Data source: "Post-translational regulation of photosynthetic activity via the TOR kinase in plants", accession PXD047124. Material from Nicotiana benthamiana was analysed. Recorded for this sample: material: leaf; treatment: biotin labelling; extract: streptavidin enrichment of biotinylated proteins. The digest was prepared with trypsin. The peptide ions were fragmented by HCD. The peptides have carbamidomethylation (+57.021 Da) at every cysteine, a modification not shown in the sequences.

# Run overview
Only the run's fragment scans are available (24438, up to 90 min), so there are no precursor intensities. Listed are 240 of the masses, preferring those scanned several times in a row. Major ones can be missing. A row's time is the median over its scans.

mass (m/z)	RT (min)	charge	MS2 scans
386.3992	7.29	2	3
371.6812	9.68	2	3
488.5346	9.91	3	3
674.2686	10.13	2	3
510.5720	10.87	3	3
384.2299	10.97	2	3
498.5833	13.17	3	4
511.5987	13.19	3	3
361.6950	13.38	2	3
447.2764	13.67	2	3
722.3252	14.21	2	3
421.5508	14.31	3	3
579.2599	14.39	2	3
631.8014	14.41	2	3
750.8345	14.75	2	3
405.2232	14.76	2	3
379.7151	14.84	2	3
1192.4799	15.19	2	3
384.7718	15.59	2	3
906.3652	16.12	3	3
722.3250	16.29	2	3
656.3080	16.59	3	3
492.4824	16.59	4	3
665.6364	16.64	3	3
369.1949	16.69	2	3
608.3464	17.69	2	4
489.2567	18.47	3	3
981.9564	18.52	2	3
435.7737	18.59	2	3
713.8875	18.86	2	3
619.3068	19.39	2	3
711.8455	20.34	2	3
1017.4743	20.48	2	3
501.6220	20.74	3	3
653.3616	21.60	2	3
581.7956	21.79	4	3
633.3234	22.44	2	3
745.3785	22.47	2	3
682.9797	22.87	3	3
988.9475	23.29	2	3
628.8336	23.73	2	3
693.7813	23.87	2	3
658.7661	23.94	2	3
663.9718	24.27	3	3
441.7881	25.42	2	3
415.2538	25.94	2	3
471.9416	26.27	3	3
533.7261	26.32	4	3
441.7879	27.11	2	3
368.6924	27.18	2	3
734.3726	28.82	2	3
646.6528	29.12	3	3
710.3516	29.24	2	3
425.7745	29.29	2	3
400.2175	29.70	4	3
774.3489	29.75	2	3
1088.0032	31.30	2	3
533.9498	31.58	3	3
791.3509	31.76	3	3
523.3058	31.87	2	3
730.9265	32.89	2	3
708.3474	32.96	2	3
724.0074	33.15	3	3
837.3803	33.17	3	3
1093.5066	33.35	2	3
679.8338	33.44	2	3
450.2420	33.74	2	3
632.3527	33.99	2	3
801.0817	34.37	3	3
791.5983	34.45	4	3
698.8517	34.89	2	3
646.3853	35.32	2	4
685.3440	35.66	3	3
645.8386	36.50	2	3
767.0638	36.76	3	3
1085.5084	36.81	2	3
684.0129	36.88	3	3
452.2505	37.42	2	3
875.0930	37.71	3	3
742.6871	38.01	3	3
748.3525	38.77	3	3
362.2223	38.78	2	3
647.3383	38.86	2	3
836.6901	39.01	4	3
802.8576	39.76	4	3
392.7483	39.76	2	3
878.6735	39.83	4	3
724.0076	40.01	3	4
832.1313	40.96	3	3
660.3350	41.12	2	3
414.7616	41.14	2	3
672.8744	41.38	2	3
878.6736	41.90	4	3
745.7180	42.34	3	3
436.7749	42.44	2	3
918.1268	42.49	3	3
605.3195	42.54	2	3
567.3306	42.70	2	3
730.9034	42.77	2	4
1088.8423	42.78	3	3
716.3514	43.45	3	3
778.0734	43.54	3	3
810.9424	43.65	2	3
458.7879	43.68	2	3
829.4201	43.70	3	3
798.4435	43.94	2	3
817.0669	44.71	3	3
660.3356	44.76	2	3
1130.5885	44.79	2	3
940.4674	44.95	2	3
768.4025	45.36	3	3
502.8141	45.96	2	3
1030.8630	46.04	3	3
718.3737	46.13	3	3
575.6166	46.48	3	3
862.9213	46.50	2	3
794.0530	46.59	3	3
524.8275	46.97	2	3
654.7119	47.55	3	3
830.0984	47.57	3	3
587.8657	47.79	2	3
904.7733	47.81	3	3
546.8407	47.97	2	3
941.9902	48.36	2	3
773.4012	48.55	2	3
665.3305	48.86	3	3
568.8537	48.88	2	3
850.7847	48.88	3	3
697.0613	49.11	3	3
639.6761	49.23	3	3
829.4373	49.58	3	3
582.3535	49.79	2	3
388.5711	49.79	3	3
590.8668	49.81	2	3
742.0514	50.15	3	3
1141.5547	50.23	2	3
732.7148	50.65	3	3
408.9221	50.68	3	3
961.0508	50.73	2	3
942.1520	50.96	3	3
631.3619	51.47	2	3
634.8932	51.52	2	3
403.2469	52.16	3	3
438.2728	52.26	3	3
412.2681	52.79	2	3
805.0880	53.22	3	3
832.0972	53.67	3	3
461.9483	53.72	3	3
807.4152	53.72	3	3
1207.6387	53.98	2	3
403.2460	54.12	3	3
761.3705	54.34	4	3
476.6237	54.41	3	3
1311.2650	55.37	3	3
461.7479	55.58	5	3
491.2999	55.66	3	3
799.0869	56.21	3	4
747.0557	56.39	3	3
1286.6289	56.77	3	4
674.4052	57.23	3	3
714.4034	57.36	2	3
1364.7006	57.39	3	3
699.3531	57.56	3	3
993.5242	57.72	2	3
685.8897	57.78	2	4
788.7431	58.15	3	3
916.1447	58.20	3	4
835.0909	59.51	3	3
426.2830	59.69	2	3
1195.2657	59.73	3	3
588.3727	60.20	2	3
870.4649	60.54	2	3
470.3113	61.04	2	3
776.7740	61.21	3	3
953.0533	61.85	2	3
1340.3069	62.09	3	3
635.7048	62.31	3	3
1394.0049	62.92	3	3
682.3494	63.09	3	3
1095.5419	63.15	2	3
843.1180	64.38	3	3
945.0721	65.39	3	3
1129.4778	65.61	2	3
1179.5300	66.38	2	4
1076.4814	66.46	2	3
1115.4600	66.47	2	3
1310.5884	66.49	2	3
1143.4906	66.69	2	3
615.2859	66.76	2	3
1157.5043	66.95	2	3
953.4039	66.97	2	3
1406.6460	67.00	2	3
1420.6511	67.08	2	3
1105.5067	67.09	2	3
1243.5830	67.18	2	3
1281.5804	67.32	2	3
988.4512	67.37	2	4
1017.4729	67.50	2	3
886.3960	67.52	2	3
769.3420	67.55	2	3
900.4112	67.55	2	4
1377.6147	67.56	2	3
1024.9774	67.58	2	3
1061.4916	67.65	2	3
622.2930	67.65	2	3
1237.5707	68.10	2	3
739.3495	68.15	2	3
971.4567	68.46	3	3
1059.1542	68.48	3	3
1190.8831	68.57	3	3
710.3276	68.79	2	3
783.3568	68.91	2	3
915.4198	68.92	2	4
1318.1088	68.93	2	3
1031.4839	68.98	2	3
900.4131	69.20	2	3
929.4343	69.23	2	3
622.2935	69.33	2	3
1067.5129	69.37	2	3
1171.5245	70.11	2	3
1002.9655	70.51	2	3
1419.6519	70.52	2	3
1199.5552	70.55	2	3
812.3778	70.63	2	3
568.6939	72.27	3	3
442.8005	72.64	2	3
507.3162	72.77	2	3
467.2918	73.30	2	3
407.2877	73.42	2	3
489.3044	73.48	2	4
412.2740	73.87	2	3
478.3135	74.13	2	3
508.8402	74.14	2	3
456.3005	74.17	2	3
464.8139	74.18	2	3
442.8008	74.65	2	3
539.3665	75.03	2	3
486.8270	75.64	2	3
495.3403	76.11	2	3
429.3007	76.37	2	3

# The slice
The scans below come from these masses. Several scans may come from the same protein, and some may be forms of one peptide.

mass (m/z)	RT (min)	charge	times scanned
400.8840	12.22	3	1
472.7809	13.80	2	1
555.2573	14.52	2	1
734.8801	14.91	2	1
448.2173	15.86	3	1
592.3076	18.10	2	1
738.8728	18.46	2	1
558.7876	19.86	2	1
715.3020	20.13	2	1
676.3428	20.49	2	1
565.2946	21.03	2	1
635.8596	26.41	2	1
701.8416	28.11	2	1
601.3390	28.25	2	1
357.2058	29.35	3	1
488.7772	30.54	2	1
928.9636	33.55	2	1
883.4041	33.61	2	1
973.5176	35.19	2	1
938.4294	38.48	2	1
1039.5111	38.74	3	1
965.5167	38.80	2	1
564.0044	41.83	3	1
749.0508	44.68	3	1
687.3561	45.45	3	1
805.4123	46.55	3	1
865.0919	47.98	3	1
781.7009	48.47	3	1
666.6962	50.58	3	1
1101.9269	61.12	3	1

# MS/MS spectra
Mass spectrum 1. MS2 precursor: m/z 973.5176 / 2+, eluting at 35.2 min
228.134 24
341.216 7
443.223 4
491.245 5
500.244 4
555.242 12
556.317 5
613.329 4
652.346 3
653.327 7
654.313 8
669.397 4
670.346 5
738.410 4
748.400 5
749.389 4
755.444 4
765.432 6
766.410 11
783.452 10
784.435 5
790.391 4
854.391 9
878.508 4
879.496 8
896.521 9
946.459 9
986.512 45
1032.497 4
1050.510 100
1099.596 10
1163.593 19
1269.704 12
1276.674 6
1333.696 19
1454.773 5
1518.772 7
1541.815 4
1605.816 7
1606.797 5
ID: LNLSGQGLIPVAEVSSSM[Oxidation]K
How sure: 99%
Identified fragments: 555.24 y5; 654.31 y6; 854.39 y8; 1050.51 y10; 1163.59 y11; 1276.67 y12; 1333.70 y13; 1518.77 y15; 1605.82 y16; 228.13 b2; 341.22 b3; 613.33 b6; 670.35 b7; 896.52 b9; 491.25 y5-CH4SO; 790.39 y8-CH4SO; 986.51 y10-CH4SO; 1032.50 y10-H2O; 1099.60 y11-CH4SO; 1269.70 y13-CH4SO; 1454.77 y15-CH4SO; 1541.82 y16-CH4SO; 652.35 b7-H2O; 653.33 b7-NH3; 765.43 b8-H2O; 766.41 b8-NH3; 878.51 b9-H2O; 879.50 b9-NH3

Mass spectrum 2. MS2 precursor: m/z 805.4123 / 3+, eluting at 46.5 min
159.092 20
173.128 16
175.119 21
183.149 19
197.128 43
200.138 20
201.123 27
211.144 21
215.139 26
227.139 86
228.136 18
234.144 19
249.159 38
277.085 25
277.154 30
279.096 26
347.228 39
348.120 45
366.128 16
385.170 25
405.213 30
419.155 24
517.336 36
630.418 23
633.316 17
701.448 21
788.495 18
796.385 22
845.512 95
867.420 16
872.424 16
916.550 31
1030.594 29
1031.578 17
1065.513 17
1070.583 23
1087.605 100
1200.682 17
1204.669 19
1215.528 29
ID: LYQVEYAM[Oxidation]EAIGNAGSAIGILSK
How sure: 99%
Identified fragments: 234.14 y2; 347.23 y3; 517.34 y5; 630.42 y6; 701.45 y7; 788.50 y8; 845.51 y9; 916.55 y10; 1030.59 y11; 1087.61 y12; 1200.68 y13; 277.15 b2; 405.21 b3; 633.32 b5; 796.39 b6; 867.42 b7; 1070.58 y12-NH3; 249.16 a2; 173.13 LS-CO internal; 200.14 QV-CO internal; 201.12 LS internal; 228.14 QV internal; 277.09 M[Oxidation]E internal; 348.12 AM[Oxidation]E internal

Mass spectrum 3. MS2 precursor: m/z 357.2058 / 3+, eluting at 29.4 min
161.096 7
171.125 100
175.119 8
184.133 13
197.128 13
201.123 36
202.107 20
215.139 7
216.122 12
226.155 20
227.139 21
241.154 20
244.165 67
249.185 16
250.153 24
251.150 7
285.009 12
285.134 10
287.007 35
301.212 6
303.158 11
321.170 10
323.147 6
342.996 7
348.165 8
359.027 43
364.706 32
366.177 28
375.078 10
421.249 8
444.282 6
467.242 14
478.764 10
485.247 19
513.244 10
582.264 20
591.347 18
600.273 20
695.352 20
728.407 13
ID: LDIHFSIPK
How sure: 99%
Identified fragments: 244.17 y2; 444.28 y4; 591.35 y5; 728.41 y6; 364.71 y6(2+); 421.25 y7(2+); 478.76 y8(2+); 226.16 y2-H2O; 227.14 y2-NH3; 695.35 b6-H2O; 201.12 a2; 366.18 DIH internal; 485.25 IHFS internal; 513.24 DIHF internal

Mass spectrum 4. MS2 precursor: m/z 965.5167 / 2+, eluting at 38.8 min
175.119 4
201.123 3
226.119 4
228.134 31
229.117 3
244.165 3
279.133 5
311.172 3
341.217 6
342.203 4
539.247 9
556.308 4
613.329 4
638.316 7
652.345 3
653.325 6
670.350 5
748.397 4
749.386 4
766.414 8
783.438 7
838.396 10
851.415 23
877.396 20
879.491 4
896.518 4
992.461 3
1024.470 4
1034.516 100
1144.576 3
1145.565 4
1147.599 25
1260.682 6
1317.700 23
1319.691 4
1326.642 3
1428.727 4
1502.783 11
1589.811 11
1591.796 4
Compared with scan 1, this peptide measures about 16.00 Da lighter. The peaks in common include that scan's b2, b3, b6, b7 and b9. Moved by the same mass: that scan's y5 to 539.25, y6 to 638.32, y8 to 838.40, y10 to 1034.52, y11 to 1147.60.
ID: LNLSGQGLIPVAEVSSSMK
How sure: 99%
Identified fragments: 539.25 y5; 638.32 y6; 838.40 y8; 1034.52 y10; 1147.60 y11; 1260.68 y12; 1317.70 y13; 1502.78 y15; 1589.81 y16; 228.13 b2; 341.22 b3; 613.33 b6; 670.35 b7; 783.44 b8; 896.52 b9; 1428.73 y14-NH3; 652.35 b7-H2O; 653.33 b7-NH3; 766.41 b8-NH3; 879.49 b9-NH3; 201.12 LS internal; 229.12 EV internal

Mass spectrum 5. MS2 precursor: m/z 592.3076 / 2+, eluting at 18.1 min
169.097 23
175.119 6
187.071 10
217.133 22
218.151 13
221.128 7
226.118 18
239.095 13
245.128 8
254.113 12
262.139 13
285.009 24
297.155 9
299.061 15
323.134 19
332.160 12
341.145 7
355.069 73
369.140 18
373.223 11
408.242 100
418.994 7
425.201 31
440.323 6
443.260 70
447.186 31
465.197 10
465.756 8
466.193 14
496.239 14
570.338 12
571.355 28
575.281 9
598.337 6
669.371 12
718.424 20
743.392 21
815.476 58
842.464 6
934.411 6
ID: [Gln->pyro-Glu]-QAADPFKPQAK
How sure: 99%
Identified fragments: 218.15 y2; 443.26 y4; 571.36 y5; 718.42 y6; 815.48 y7; 408.24 y7(2+); 465.76 y8(2+); 254.11 b3; 369.14 b4; 466.19 b5; 226.12 a3; 341.15 a4; 187.07 AD internal; 217.13 PF-CO internal; 245.13 PF internal; 297.16 PQA internal; 373.22 PFK internal; 598.34 PFKPQ internal; 669.37 PFKPQA internal

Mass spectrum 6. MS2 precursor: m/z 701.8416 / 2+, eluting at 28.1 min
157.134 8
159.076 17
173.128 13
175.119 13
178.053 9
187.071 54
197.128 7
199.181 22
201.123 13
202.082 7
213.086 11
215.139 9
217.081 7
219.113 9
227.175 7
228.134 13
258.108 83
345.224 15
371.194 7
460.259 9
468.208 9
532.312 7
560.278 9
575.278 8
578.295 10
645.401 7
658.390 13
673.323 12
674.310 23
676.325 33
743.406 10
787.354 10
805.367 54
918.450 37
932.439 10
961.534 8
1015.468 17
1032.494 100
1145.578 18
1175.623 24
ID: DAAINLETDDLGR
How sure: 99%
Identified fragments: 175.12 y1; 345.22 y3; 575.28 y5; 676.33 y6; 805.37 y7; 918.45 y8; 1032.49 y9; 1145.58 y10; 187.07 b2; 258.11 b3; 371.19 b4; 787.35 y7-H2O; 1015.47 y9-NH3; 468.21 b5-NH3; 159.08 a2; 217.08 TD internal; 228.13 IN internal

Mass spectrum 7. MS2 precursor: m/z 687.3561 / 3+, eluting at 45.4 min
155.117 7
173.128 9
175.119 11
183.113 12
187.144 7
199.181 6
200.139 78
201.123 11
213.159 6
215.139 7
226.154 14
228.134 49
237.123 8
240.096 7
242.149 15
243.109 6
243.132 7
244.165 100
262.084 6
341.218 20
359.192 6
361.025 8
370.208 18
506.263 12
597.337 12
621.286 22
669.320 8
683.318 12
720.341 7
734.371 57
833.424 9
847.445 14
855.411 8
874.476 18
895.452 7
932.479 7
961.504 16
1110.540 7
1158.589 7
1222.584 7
ID: NILQQLQNM[Oxidation]NIIDFDPK
How sure: 99%
Identified fragments: 244.17 y2; 359.19 y3; 506.26 y4; 621.29 y5; 734.37 y6; 847.45 y7; 961.50 y8; 1222.58 y10; 228.13 b2; 341.22 b3; 597.34 b5; 226.15 y2-H2O; 200.14 a2; 242.15 LQ internal; 243.11 QN internal; 262.08 NM[Oxidation] internal; 370.21 LQQ internal

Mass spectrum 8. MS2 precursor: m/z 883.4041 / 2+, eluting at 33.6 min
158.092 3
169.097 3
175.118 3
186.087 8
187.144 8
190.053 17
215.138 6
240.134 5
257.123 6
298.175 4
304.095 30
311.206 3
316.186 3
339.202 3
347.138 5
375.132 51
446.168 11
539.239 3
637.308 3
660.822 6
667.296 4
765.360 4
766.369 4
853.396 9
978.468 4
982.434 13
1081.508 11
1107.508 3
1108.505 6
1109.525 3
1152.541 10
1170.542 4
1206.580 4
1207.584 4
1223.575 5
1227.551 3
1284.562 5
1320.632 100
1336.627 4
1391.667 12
ID: [Acetyl]-M[Oxidation]NAAPAAVESVQCFGR
How sure: 99%
Identified fragments: 175.12 y1; 539.24 y4; 667.30 y5; 766.37 y6; 853.40 y7; 982.43 y8; 1081.51 y9; 1152.54 y10; 1223.58 y11; 1320.63 y12; 660.82 y12(2+); 1391.67 y13; 190.05 b1; 304.10 b2; 375.13 b3; 446.17 b4; 158.09 y1-NH3; 347.14 a3; 169.10 AP internal; 186.09 NA internal; 240.13 AAP internal; 257.12 NAA internal; 339.20 PAAV internal

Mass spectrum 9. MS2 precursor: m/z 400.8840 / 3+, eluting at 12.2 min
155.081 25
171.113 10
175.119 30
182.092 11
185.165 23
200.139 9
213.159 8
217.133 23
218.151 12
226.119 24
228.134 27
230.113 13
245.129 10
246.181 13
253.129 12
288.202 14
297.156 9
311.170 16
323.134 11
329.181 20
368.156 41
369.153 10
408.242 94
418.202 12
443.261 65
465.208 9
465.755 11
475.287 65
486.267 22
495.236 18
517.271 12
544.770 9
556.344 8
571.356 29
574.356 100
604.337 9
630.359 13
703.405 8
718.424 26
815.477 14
Compared with scan 5, the neutral mass is about 17.03 Da heavier. Shared peaks include scan 5's y2, y4, y5, y6, y7, y7(2+) and y8(2+).
ID: QAADPFKPQAK
How sure: 99%
Identified fragments: 218.15 y2; 443.26 y4; 571.36 y5; 718.42 y6; 815.48 y7; 408.24 y7(2+); 465.76 y8(2+); 200.14 y2-H2O; 329.18 y3-NH3; 182.09 b2-H2O; 253.13 b3-H2O; 368.16 b4-H2O; 465.21 b5-H2O; 297.16 PQA internal

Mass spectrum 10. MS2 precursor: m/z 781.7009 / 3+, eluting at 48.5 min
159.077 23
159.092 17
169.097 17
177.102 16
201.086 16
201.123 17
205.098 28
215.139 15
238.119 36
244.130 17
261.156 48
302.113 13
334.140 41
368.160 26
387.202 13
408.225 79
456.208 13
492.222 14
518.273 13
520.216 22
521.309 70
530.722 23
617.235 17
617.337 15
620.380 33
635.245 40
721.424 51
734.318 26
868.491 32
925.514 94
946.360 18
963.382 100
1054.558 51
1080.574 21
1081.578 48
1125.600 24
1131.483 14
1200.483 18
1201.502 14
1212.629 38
ID: FGEWDVNDPASAEGFTVIFNK
How sure: 99%
Identified fragments: 261.16 y2; 408.23 y3; 521.31 y4; 620.38 y5; 721.42 y6; 868.49 y7; 925.51 y8; 1054.56 y9; 1125.60 y10; 1212.63 y11; 205.10 b2; 334.14 b3; 520.22 b4; 635.25 b5; 734.32 b6; 963.38 b8; 1131.48 b10; 244.13 y2-NH3; 617.24 b5-H2O; 946.36 b8-NH3; 1200.48 b11-H2O; 177.10 a2; 492.22 a4; 159.08 AS internal; 169.10 PA internal; 201.09 AE internal; 201.12 TV internal; 302.11 WD internal; 456.21 PASAE internal; 159.09 W immonium

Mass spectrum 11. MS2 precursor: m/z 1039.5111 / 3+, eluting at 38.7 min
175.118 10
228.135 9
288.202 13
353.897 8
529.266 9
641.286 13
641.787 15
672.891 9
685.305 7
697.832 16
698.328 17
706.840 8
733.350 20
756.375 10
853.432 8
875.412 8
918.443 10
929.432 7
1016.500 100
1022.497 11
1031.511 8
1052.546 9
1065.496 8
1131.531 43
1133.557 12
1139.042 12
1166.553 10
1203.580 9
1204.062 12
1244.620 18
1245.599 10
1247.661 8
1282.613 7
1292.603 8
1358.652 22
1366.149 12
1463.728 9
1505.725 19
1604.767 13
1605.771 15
ID: ENPSEKDVNQGTLVVFNLDPSVSNEDLR with an M+1 precursor
How sure: 90%
Identified fragments: 175.12 y1; 288.20 y2; 733.35 y6; 1016.50 y9; 1131.53 y10; 1244.62 y11; 1358.65 y12; 1505.73 y13; 1604.77 y14; 685.31 b6; 706.84 b13(2+); 756.38 b14(2+); 641.29 b12-H2O(2+); 641.79 b12-NH3(2+); 697.83 b13-H2O(2+); 698.33 b13-NH3(2+); 1133.56 b21-H2O(2+); 228.14 NL internal; 1605.77 y14 isotope

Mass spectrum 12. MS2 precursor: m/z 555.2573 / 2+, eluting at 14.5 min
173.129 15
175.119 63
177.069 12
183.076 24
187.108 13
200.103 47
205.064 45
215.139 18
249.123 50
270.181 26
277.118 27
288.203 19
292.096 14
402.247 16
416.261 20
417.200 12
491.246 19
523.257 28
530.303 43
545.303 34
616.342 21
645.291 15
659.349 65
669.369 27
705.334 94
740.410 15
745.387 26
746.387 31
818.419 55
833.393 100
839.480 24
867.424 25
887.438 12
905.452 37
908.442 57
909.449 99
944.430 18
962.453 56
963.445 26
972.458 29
ID: M[Oxidation]GSLCEQIR
How sure: 99%
Identified fragments: 175.12 y1; 288.20 y2; 416.26 y3; 545.30 y4; 705.33 y5; 818.42 y6; 905.45 y7; 205.06 b2; 292.10 b3; 887.44 y7-H2O; 177.07 a2; 523.26 prec-CH4SO(2+)

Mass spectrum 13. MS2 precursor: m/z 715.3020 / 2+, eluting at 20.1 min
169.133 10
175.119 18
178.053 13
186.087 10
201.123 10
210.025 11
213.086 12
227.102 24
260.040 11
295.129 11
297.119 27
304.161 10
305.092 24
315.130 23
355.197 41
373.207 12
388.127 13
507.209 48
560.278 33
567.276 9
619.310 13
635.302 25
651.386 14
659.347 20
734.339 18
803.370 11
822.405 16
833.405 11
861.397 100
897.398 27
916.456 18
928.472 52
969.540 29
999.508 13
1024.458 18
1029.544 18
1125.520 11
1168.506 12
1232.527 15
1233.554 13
ID: SGCTYPEKPDFE
How sure: 99%
Identified fragments: 295.13 y2; 507.21 y4; 635.30 y5; 861.40 y7; 1024.46 y8; 305.09 b3; 388.13 b4-H2O; 355.20 PEK internal; 567.28 PEKPD internal

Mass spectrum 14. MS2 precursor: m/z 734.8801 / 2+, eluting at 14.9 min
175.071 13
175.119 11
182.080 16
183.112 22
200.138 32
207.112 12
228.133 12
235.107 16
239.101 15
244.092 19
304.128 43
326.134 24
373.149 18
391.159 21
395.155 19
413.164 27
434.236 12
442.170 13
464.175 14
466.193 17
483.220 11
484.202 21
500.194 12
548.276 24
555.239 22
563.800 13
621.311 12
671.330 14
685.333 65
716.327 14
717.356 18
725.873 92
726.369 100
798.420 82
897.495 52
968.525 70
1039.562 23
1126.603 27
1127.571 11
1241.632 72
ID: QVDSAAVLHNASTR
How sure: 99%
Identified fragments: 175.12 y1; 434.24 y4; 548.28 y5; 685.33 y6; 798.42 y7; 897.50 y8; 968.53 y9; 1039.56 y10; 1126.60 y11; 563.80 y11(2+); 1241.63 y12; 621.31 y12(2+); 228.13 b2; 671.33 b7; 326.13 b3-NH3; 413.16 b4-NH3; 483.22 b5-H2O; 484.20 b5-NH3; 555.24 b6-NH3; 200.14 a2; 725.87 prec-H2O(2+); 726.37 prec-NH3(2+)

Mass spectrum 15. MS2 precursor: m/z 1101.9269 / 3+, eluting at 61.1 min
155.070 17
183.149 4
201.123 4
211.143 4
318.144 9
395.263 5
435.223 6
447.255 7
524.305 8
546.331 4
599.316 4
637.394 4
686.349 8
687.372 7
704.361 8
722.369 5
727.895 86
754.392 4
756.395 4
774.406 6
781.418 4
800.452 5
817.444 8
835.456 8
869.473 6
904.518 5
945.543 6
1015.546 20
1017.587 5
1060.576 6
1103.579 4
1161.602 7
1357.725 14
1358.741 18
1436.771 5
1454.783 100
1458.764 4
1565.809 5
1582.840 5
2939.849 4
ID: STFVSSLLPLLAEYSLQPPVTDAQSIVSNVK
How sure: 90%
Identified fragments: 447.26 y4; 546.33 y5; 945.54 y9; 1060.58 y10; 1161.60 y11; 1357.73 y13; 1454.78 y14; 727.90 y14(2+); 1582.84 y15; 435.22 b4; 722.37 b7; 835.46 b8; 1358.74 b13; 1436.77 y14-H2O; 1565.81 y15-NH3; 318.14 b3-H2O; 704.36 b7-H2O; 817.44 b8-H2O; 183.15 LP-CO internal; 201.12 SL internal; 211.14 LP internal; 395.26 PLLA internal; 524.31 PLLAE internal; 687.37 PLLAEY internal

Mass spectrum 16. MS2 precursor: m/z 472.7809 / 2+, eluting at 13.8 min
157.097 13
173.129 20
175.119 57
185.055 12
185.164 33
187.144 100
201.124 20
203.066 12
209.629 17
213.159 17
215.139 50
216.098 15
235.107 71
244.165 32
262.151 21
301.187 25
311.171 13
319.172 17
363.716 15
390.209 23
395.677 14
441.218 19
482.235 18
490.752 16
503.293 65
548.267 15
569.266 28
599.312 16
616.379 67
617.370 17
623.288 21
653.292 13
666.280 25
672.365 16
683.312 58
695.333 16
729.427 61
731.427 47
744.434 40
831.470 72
ID: ISQIIQSR
How sure: 99%
Identified fragments: 175.12 y1; 262.15 y2; 390.21 y3; 503.29 y4; 616.38 y5; 744.43 y6; 831.47 y7; 201.12 b2; 363.72 y6-H2O(2+); 311.17 b3-H2O; 173.13 a2; 301.19 a3
Likely co-fragmented peptide: DFNSYGSR/2 at m/z 473.21, with 319.17 y3; 482.24 y4; 569.27 y5; 683.31 y6

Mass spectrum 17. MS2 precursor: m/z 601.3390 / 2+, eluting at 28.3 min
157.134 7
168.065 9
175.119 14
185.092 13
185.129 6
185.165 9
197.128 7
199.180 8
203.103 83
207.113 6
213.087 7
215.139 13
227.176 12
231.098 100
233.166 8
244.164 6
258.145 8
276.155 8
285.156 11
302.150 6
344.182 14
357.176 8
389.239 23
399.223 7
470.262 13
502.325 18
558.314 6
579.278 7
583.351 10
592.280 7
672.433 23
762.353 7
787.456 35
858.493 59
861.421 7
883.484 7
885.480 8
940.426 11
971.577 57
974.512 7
ID: TELADGIILEK
How sure: 99%
Identified fragments: 276.16 y2; 389.24 y3; 502.33 y4; 672.43 y6; 787.46 y7; 858.49 y8; 971.58 y9; 231.10 b2; 344.18 b3; 258.15 y2-H2O; 213.09 b2-H2O; 203.10 a2; 157.13 LA-CO internal; 185.13 LA internal; 199.18 II-CO internal; 227.18 II internal; 357.18 LADG internal; 399.22 DGII internal

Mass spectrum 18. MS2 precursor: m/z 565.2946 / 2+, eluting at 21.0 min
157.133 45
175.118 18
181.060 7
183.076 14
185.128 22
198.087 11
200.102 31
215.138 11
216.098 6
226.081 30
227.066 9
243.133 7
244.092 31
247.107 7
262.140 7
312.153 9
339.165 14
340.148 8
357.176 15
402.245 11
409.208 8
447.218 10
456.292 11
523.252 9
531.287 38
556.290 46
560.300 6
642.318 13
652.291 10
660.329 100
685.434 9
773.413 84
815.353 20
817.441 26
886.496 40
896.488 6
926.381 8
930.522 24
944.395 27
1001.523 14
ID: QDIIEENIR
How sure: 99%
Identified fragments: 175.12 y1; 402.25 y3; 531.29 y4; 660.33 y5; 773.41 y6; 886.50 y7; 1001.52 y8; 244.09 b2; 357.18 b3; 642.32 y5-H2O; 226.08 b2-H2O; 227.07 b2-NH3; 339.17 b3-H2O; 340.15 b3-NH3; 216.10 a2; 556.29 prec-H2O(2+); 215.14 IE-CO internal; 243.13 IE internal
Likely co-fragmented peptide: ALEYENFDK/2 at m/z 564.76, with 185.13 b2; 262.14 y2; 409.21 y3; 523.25 y4; 652.29 y5; 815.35 y6; 944.40 y7

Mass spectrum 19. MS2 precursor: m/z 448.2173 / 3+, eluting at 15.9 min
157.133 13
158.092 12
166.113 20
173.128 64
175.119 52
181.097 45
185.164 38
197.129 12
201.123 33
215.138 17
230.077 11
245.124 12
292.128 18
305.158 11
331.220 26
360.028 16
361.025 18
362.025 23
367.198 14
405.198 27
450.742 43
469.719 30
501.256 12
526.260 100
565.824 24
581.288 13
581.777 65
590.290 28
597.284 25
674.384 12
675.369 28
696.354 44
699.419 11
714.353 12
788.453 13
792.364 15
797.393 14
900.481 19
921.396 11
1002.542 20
ID: YQIEAEYDRR
How sure: 99%
Identified fragments: 175.12 y1; 331.22 y2; 166.11 y2(2+); 305.16 y4(2+); 405.20 y6(2+); 469.72 y7(2+); 526.26 y8(2+); 590.29 y9(2+); 292.13 b2; 158.09 y1-NH3; 792.36 y6-NH3; 921.40 y7-NH3; 581.29 y9-H2O(2+); 581.78 y9-NH3(2+)

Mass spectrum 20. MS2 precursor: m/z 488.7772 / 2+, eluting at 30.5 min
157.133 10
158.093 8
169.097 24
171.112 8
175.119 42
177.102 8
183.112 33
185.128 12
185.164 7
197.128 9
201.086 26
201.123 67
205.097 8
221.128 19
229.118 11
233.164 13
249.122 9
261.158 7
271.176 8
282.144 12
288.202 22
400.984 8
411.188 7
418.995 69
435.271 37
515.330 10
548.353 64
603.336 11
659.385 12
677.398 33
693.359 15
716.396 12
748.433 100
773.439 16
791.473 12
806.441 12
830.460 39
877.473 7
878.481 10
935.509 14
ID: EVAELFLR
How sure: 50%
Runners-up: EVAEIFLR (confidence 50%)
These differ only by I and L, which have the same mass.
Identified fragments for the leading candidate: 175.12 y1; 288.20 y2; 435.27 y3; 548.35 y4; 677.40 y5; 748.43 y6; 229.12 b2; 158.09 y1-NH3; 271.18 y2-NH3; 659.39 y5-H2O; 282.14 b3-H2O; 411.19 b4-H2O; 201.12 a2; 171.11 VA internal; 201.09 AE internal; 233.16 LF-CO internal; 261.16 LF internal

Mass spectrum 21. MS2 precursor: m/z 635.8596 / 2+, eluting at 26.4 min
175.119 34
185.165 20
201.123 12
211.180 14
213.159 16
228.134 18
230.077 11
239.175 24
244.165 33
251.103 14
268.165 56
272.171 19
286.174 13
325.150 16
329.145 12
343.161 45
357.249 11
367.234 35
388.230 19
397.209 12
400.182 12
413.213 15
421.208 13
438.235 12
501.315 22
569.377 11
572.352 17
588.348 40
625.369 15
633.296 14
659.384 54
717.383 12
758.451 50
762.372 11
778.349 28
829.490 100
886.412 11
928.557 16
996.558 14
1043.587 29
ID: INDVAVSAALAAR
How sure: 95%
Identified fragments: 175.12 y1; 501.32 y5; 572.35 y6; 659.38 y7; 758.45 y8; 829.49 y9; 928.56 y10; 1043.59 y11; 228.13 b2; 343.16 b3; 325.15 b3-H2O; 230.08 ND internal; 329.15 NDV internal; 400.18 NDVA internal

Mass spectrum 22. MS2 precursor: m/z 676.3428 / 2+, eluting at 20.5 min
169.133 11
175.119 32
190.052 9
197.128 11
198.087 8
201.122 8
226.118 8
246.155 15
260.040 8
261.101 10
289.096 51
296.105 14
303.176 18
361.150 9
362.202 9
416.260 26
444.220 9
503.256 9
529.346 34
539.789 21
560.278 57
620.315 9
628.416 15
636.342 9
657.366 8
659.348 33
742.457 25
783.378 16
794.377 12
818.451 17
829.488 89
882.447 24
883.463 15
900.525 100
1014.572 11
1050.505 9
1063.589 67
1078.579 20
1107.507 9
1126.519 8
ID: AGCYASNVIIQR
How sure: 99%
Identified fragments: 175.12 y1; 303.18 y2; 416.26 y3; 529.35 y4; 628.42 y5; 742.46 y6; 829.49 y7; 900.53 y8; 1063.59 y9; 289.10 b3; 261.10 a3

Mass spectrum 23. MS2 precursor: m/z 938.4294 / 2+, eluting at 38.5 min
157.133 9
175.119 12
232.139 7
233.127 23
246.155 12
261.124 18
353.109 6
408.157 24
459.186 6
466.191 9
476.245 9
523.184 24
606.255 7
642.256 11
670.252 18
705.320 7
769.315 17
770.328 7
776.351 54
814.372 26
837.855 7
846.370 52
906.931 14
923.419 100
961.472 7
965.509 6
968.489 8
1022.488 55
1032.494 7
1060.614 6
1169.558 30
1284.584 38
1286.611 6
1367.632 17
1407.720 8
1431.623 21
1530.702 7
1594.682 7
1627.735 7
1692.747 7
ID: ALPYM[Oxidation]DFVFGNETEAR
How sure: 99%
Identified fragments: 175.12 y1; 246.16 y2; 476.25 y4; 776.35 y7; 923.42 y8; 1022.49 y9; 1169.56 y10; 1284.58 y11; 1431.62 y12; 1594.68 y13; 846.37 y14(2+); 1627.74 y14-CH4SO; 814.37 y14-CH4SO(2+); 837.86 y14-NH3(2+); 157.13 a2; 233.13 PY-CO internal; 261.12 PY internal; 408.16 PYM[Oxidation] internal; 523.18 PYM[Oxidation]D internal; 670.25 PYM[Oxidation]DF internal

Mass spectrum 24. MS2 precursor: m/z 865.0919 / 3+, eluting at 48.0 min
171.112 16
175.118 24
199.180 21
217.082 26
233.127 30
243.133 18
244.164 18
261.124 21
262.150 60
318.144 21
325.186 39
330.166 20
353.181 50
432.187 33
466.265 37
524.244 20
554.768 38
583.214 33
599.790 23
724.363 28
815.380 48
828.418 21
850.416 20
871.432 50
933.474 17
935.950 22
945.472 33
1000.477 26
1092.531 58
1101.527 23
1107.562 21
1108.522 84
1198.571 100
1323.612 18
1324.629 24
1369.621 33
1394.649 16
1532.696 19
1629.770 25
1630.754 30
ID: FSQSTIVSIPYGNPTEFSIFDSR with an M+1 precursor
How sure: 99%
Identified fragments: 175.12 y1; 262.15 y2; 524.24 y4; 724.36 y6; 871.43 y7; 1000.48 y8; 1101.53 y9; 1198.57 y10; 599.79 y10(2+); 1369.62 y12; 1532.70 y13; 1629.77 y14; 815.38 y14(2+); 850.42 b8; 432.19 b4-H2O; 233.13 PY-CO internal; 261.12 PY internal; 318.14 PYG internal

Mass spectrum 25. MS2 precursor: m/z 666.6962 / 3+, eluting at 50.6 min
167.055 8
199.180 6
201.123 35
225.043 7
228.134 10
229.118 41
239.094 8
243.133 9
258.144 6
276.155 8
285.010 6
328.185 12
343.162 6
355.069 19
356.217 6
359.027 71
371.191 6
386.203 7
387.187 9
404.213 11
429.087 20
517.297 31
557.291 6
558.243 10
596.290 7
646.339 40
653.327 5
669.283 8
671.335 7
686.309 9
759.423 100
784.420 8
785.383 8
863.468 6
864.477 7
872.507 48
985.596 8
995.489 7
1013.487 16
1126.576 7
ID: DLVQTGGLNDLILELQEK
How sure: 99%
Identified fragments: 276.16 y2; 404.21 y3; 517.30 y4; 646.34 y5; 759.42 y6; 872.51 y7; 985.60 y8; 229.12 b2; 328.19 b3; 557.29 b5; 671.34 b7; 784.42 b8; 1013.49 b10; 1126.58 b11; 258.14 y2-H2O; 386.20 y3-H2O; 387.19 y3-NH3; 653.33 b7-H2O; 201.12 a2; 228.13 VQ internal; 243.13 LE internal; 343.16 LND internal; 356.22 ILE internal; 371.19 ELQ internal

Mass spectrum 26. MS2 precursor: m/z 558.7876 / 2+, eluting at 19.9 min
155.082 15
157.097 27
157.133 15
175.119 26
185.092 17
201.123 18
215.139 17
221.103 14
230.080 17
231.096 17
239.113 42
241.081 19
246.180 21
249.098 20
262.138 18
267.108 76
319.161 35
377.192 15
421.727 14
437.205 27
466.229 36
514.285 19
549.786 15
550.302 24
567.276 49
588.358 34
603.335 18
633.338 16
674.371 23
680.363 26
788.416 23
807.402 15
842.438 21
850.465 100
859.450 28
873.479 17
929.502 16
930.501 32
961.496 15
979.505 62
ID: HEGLITFGDK
How sure: 99%
Identified fragments: 262.14 y2; 319.16 y3; 466.23 y4; 567.28 y5; 680.36 y6; 850.47 y8; 979.51 y9; 267.11 b2; 550.30 b5; 961.50 y9-H2O; 249.10 b2-H2O; 633.34 b6-H2O; 239.11 a2; 549.79 prec-H2O(2+); 215.14 IT internal

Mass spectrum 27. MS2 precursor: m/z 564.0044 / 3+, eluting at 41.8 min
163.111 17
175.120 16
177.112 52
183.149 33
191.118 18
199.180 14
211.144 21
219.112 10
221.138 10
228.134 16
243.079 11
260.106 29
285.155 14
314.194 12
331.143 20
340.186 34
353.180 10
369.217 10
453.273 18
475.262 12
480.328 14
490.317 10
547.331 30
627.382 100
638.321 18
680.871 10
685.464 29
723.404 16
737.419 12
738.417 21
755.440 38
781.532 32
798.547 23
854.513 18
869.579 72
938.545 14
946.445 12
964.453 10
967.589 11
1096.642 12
ID: INGVPIELVQPEILR
How sure: 99%
Identified fragments: 175.12 y1; 627.38 y5; 314.19 y5(2+); 755.44 y6; 854.51 y7; 967.59 y8; 1096.64 y9; 228.13 b2; 285.16 b3; 723.40 b7; 738.42 y6-NH3; 369.22 y6-H2O(2+); 340.19 PIE internal; 453.27 PIEL internal

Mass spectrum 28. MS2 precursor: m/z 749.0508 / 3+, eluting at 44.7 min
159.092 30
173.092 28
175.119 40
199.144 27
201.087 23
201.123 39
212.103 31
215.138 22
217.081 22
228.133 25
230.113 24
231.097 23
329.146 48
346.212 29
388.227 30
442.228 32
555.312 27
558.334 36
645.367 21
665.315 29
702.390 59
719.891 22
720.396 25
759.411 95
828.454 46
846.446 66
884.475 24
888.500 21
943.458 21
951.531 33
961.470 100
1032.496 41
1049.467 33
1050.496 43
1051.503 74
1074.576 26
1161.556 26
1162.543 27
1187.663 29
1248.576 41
ID: AEQLITEVLSEADSGGSGLVNR
How sure: 99%
Identified fragments: 175.12 y1; 388.23 y3; 558.33 y5; 645.37 y6; 702.39 y7; 759.41 y8; 846.45 y9; 961.47 y10; 1032.50 y11; 1161.56 y12; 1248.58 y13; 201.09 b2; 329.15 b3; 442.23 b4; 555.31 b5; 884.48 b8; 943.46 y10-H2O; 173.09 a2; 201.12 LS internal; 215.14 IT internal; 217.08 SE internal; 231.10 TE internal

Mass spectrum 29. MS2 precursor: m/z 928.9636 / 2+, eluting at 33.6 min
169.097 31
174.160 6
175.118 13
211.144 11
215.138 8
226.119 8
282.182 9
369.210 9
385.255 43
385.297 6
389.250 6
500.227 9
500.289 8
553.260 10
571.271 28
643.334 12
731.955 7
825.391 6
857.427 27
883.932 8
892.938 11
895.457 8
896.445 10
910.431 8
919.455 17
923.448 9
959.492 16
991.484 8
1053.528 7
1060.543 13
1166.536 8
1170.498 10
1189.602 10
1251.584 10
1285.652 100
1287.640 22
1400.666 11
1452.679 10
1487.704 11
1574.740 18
ID: APLSSDPQTTTAWDPLR with an M+1 precursor
How sure: 99%
Identified fragments: 175.12 y1; 385.26 y3; 500.29 y4; 959.49 y8; 1060.54 y9; 1285.65 y11; 643.33 y11(2+); 1400.67 y12; 1487.70 y13; 1574.74 y14; 892.94 y16(2+); 169.10 b2; 282.18 b3; 369.21 b4; 571.27 b6; 883.93 y16-H2O(2+); 553.26 b6-H2O; 919.46 prec-H2O(2+); 211.14 PL internal; 226.12 PQ internal

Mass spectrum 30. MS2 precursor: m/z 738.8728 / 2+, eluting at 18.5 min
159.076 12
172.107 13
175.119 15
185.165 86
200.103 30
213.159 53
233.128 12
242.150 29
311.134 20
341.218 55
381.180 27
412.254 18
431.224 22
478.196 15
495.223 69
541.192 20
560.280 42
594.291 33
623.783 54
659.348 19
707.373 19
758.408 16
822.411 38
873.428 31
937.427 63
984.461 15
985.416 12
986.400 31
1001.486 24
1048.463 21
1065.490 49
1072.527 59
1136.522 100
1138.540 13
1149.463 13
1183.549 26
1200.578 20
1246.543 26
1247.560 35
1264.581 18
ID: VLQAQDDLVNSM[Oxidation]K
How sure: 99%
Identified fragments: 381.18 y3; 495.22 y4; 594.29 y5; 707.37 y6; 937.43 y8; 1065.49 y9; 1136.52 y10; 1264.58 y11; 213.16 b2; 341.22 b3; 412.25 b4; 431.22 y4-CH4SO; 478.20 y4-NH3; 758.41 y7-CH4SO; 873.43 y8-CH4SO; 1001.49 y9-CH4SO; 1048.46 y9-NH3; 1072.53 y10-CH4SO; 1200.58 y11-CH4SO; 1247.56 y11-NH3; 623.78 y11-H2O(2+); 185.17 a2; 172.11 QA-CO internal; 200.10 QA internal; 242.15 LQ internal

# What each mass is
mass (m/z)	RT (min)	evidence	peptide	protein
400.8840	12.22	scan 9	QAADPFKPQAK	RPM1-interacting protein 4 isoform X1 (A0A1S3ZJY6)
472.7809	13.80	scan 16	ISQIIQSR	TIF3A1
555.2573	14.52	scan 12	M[Oxidation]GSLCEQIR	Delta-1-pyrroline-5-carboxylate synthase (A0A1S4AGF4)
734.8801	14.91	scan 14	QVDSAAVLHNASTR	Delta-1-pyrroline-5-carboxylate synthase (A0A1S4AGF4)
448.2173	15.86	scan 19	YQIEAEYDRR	Uncharacterized protein LOC104232558 isoform X1 (A0A1U7X336)
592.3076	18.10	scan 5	[Gln->pyro-Glu]-QAADPFKPQAK	RPM1-interacting protein 4 isoform X1 (A0A1S3ZJY6)
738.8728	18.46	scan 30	VLQAQDDLVNSM[Oxidation]K	V-type proton ATPase subunit E-like (A0A1U7WHK4)
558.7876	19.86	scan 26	HEGLITFGDK	Delta-1-pyrroline-5-carboxylate synthase (A0A1S4AGF4)
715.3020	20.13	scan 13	SGCTYPEKPDFE	Adenosine kinase (A0A1U7X455)
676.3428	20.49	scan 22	AGCYASNVIIQR	Adenosine kinase (A0A1U7X455)
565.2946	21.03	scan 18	QDIIEENIR	Uncharacterized protein LOC104232558 isoform X1 (A0A1U7X336)
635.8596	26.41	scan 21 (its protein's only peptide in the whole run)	INDVAVSAALAAR	Zinc finger protein 622-like (A0A1U7Y8M7) (rests on one peptide)
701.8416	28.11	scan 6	DAAINLETDDLGR	a variant or close relative of Uncharacterized protein LOC104232558 isoform X1 (A0A1U7X336)
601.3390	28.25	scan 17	TELADGIILEK	Delta-1-pyrroline-5-carboxylate synthase (A0A1S4AGF4)
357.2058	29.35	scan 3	LDIHFSIPK	Protein MEI2-like 2 isoform X1 (A0A1U7WG04)
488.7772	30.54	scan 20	EVAELFLR (I or L uncertain)	Delta-1-pyrroline-5-carboxylate synthase (A0A1S4AGF4)
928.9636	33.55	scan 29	APLSSDPQTTTAWDPLR with an M+1 precursor	Uncharacterized protein LOC104232558 isoform X1 (A0A1U7X336)
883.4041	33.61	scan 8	[Acetyl]-M[Oxidation]NAAPAAVESVQCFGR	40S ribosomal protein S16 (A0A1U7VDB6)
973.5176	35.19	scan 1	LNLSGQGLIPVAEVSSSM[Oxidation]K	Uncharacterized protein LOC104232558 isoform X1 (A0A1U7X336)
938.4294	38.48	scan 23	ALPYM[Oxidation]DFVFGNETEAR	a variant or close relative of Adenosine kinase (A0A1U7X455)
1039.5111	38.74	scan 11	ENPSEKDVNQGTLVVFNLDPSVSNEDLR with an M+1 precursor	Protein MEI2-like 2 isoform X1 (A0A1U7WG04)
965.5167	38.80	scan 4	LNLSGQGLIPVAEVSSSMK	Uncharacterized protein LOC104232558 isoform X1 (A0A1U7X336)
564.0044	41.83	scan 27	INGVPIELVQPEILR	40S ribosomal protein S16 (A0A1U7VDB6)
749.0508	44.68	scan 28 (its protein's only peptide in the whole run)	AEQLITEVLSEADSGGSGLVNR	Far upstream element-binding protein 2 isoform X1 (A0A1U7W9G6) (rests on one peptide)
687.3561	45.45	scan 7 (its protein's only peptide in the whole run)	NILQQLQNM[Oxidation]NIIDFDPK	40S ribosomal protein S19-3-like (A0A1U7YDP2) (rests on one peptide)
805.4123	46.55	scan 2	LYQVEYAM[Oxidation]EAIGNAGSAIGILSK	Proteasome subunit alpha type (A0A1U7W4G9)
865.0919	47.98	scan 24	FSQSTIVSIPYGNPTEFSIFDSR with an M+1 precursor	Uncharacterized protein LOC104232558 isoform X1 (A0A1U7X336)
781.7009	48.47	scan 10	FGEWDVNDPASAEGFTVIFNK	RPM1-interacting protein 4 isoform X1 (A0A1S3ZJY6)
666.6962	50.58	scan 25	DLVQTGGLNDLILELQEK	Delta-1-pyrroline-5-carboxylate synthase (A0A1S4AGF4)
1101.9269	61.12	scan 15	STFVSSLLPLLAEYSLQPPVTDAQSIVSNVK	Uncharacterized protein LOC104232558 isoform X1 (A0A1U7X336)

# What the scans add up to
- Scans 1, 4, 6, 15, 18, 19, 24 and 29: 7 peptides of Uncharacterized protein LOC104232558 isoform X1 (LOC104232558, A0A1U7X336, Nicotiana sylvestris) or of its close relatives.
- Scans 3 and 11: 2 peptides of Protein MEI2-like 2 isoform X1 (LOC104223401, A0A1U7WG04, Nicotiana sylvestris). These scans cover residues 247-283 of its 844 residues.
- Scans 5, 9 and 10: 2 peptides of RPM1-interacting protein 4 isoform X1 (LOC107787733, A0A1S3ZJY6, Nicotiana tabacum). These scans cover residues 12-32 and 55-65 of its 78 residues.
- Scans 8 and 27: 2 peptides of 40S ribosomal protein S16 (LOC104212299, A0A1U7VDB6, Nicotiana sylvestris). These scans cover residues 1-16 and 35-49 of its 147 residues.
- Scans 12, 14, 17, 20, 25 and 26: 6 peptides of Delta-1-pyrroline-5-carboxylate synthase (LOC107797411, A0A1S4AGF4, Nicotiana tabacum). These scans cover residues 38-46, 226-235, 394-404, 558-575 and 638-659 of its 721 residues.
- Scans 13, 22 and 23: 3 peptides of Adenosine kinase (LOC104230519, A0A1U7X455, Nicotiana sylvestris) or of its close relatives.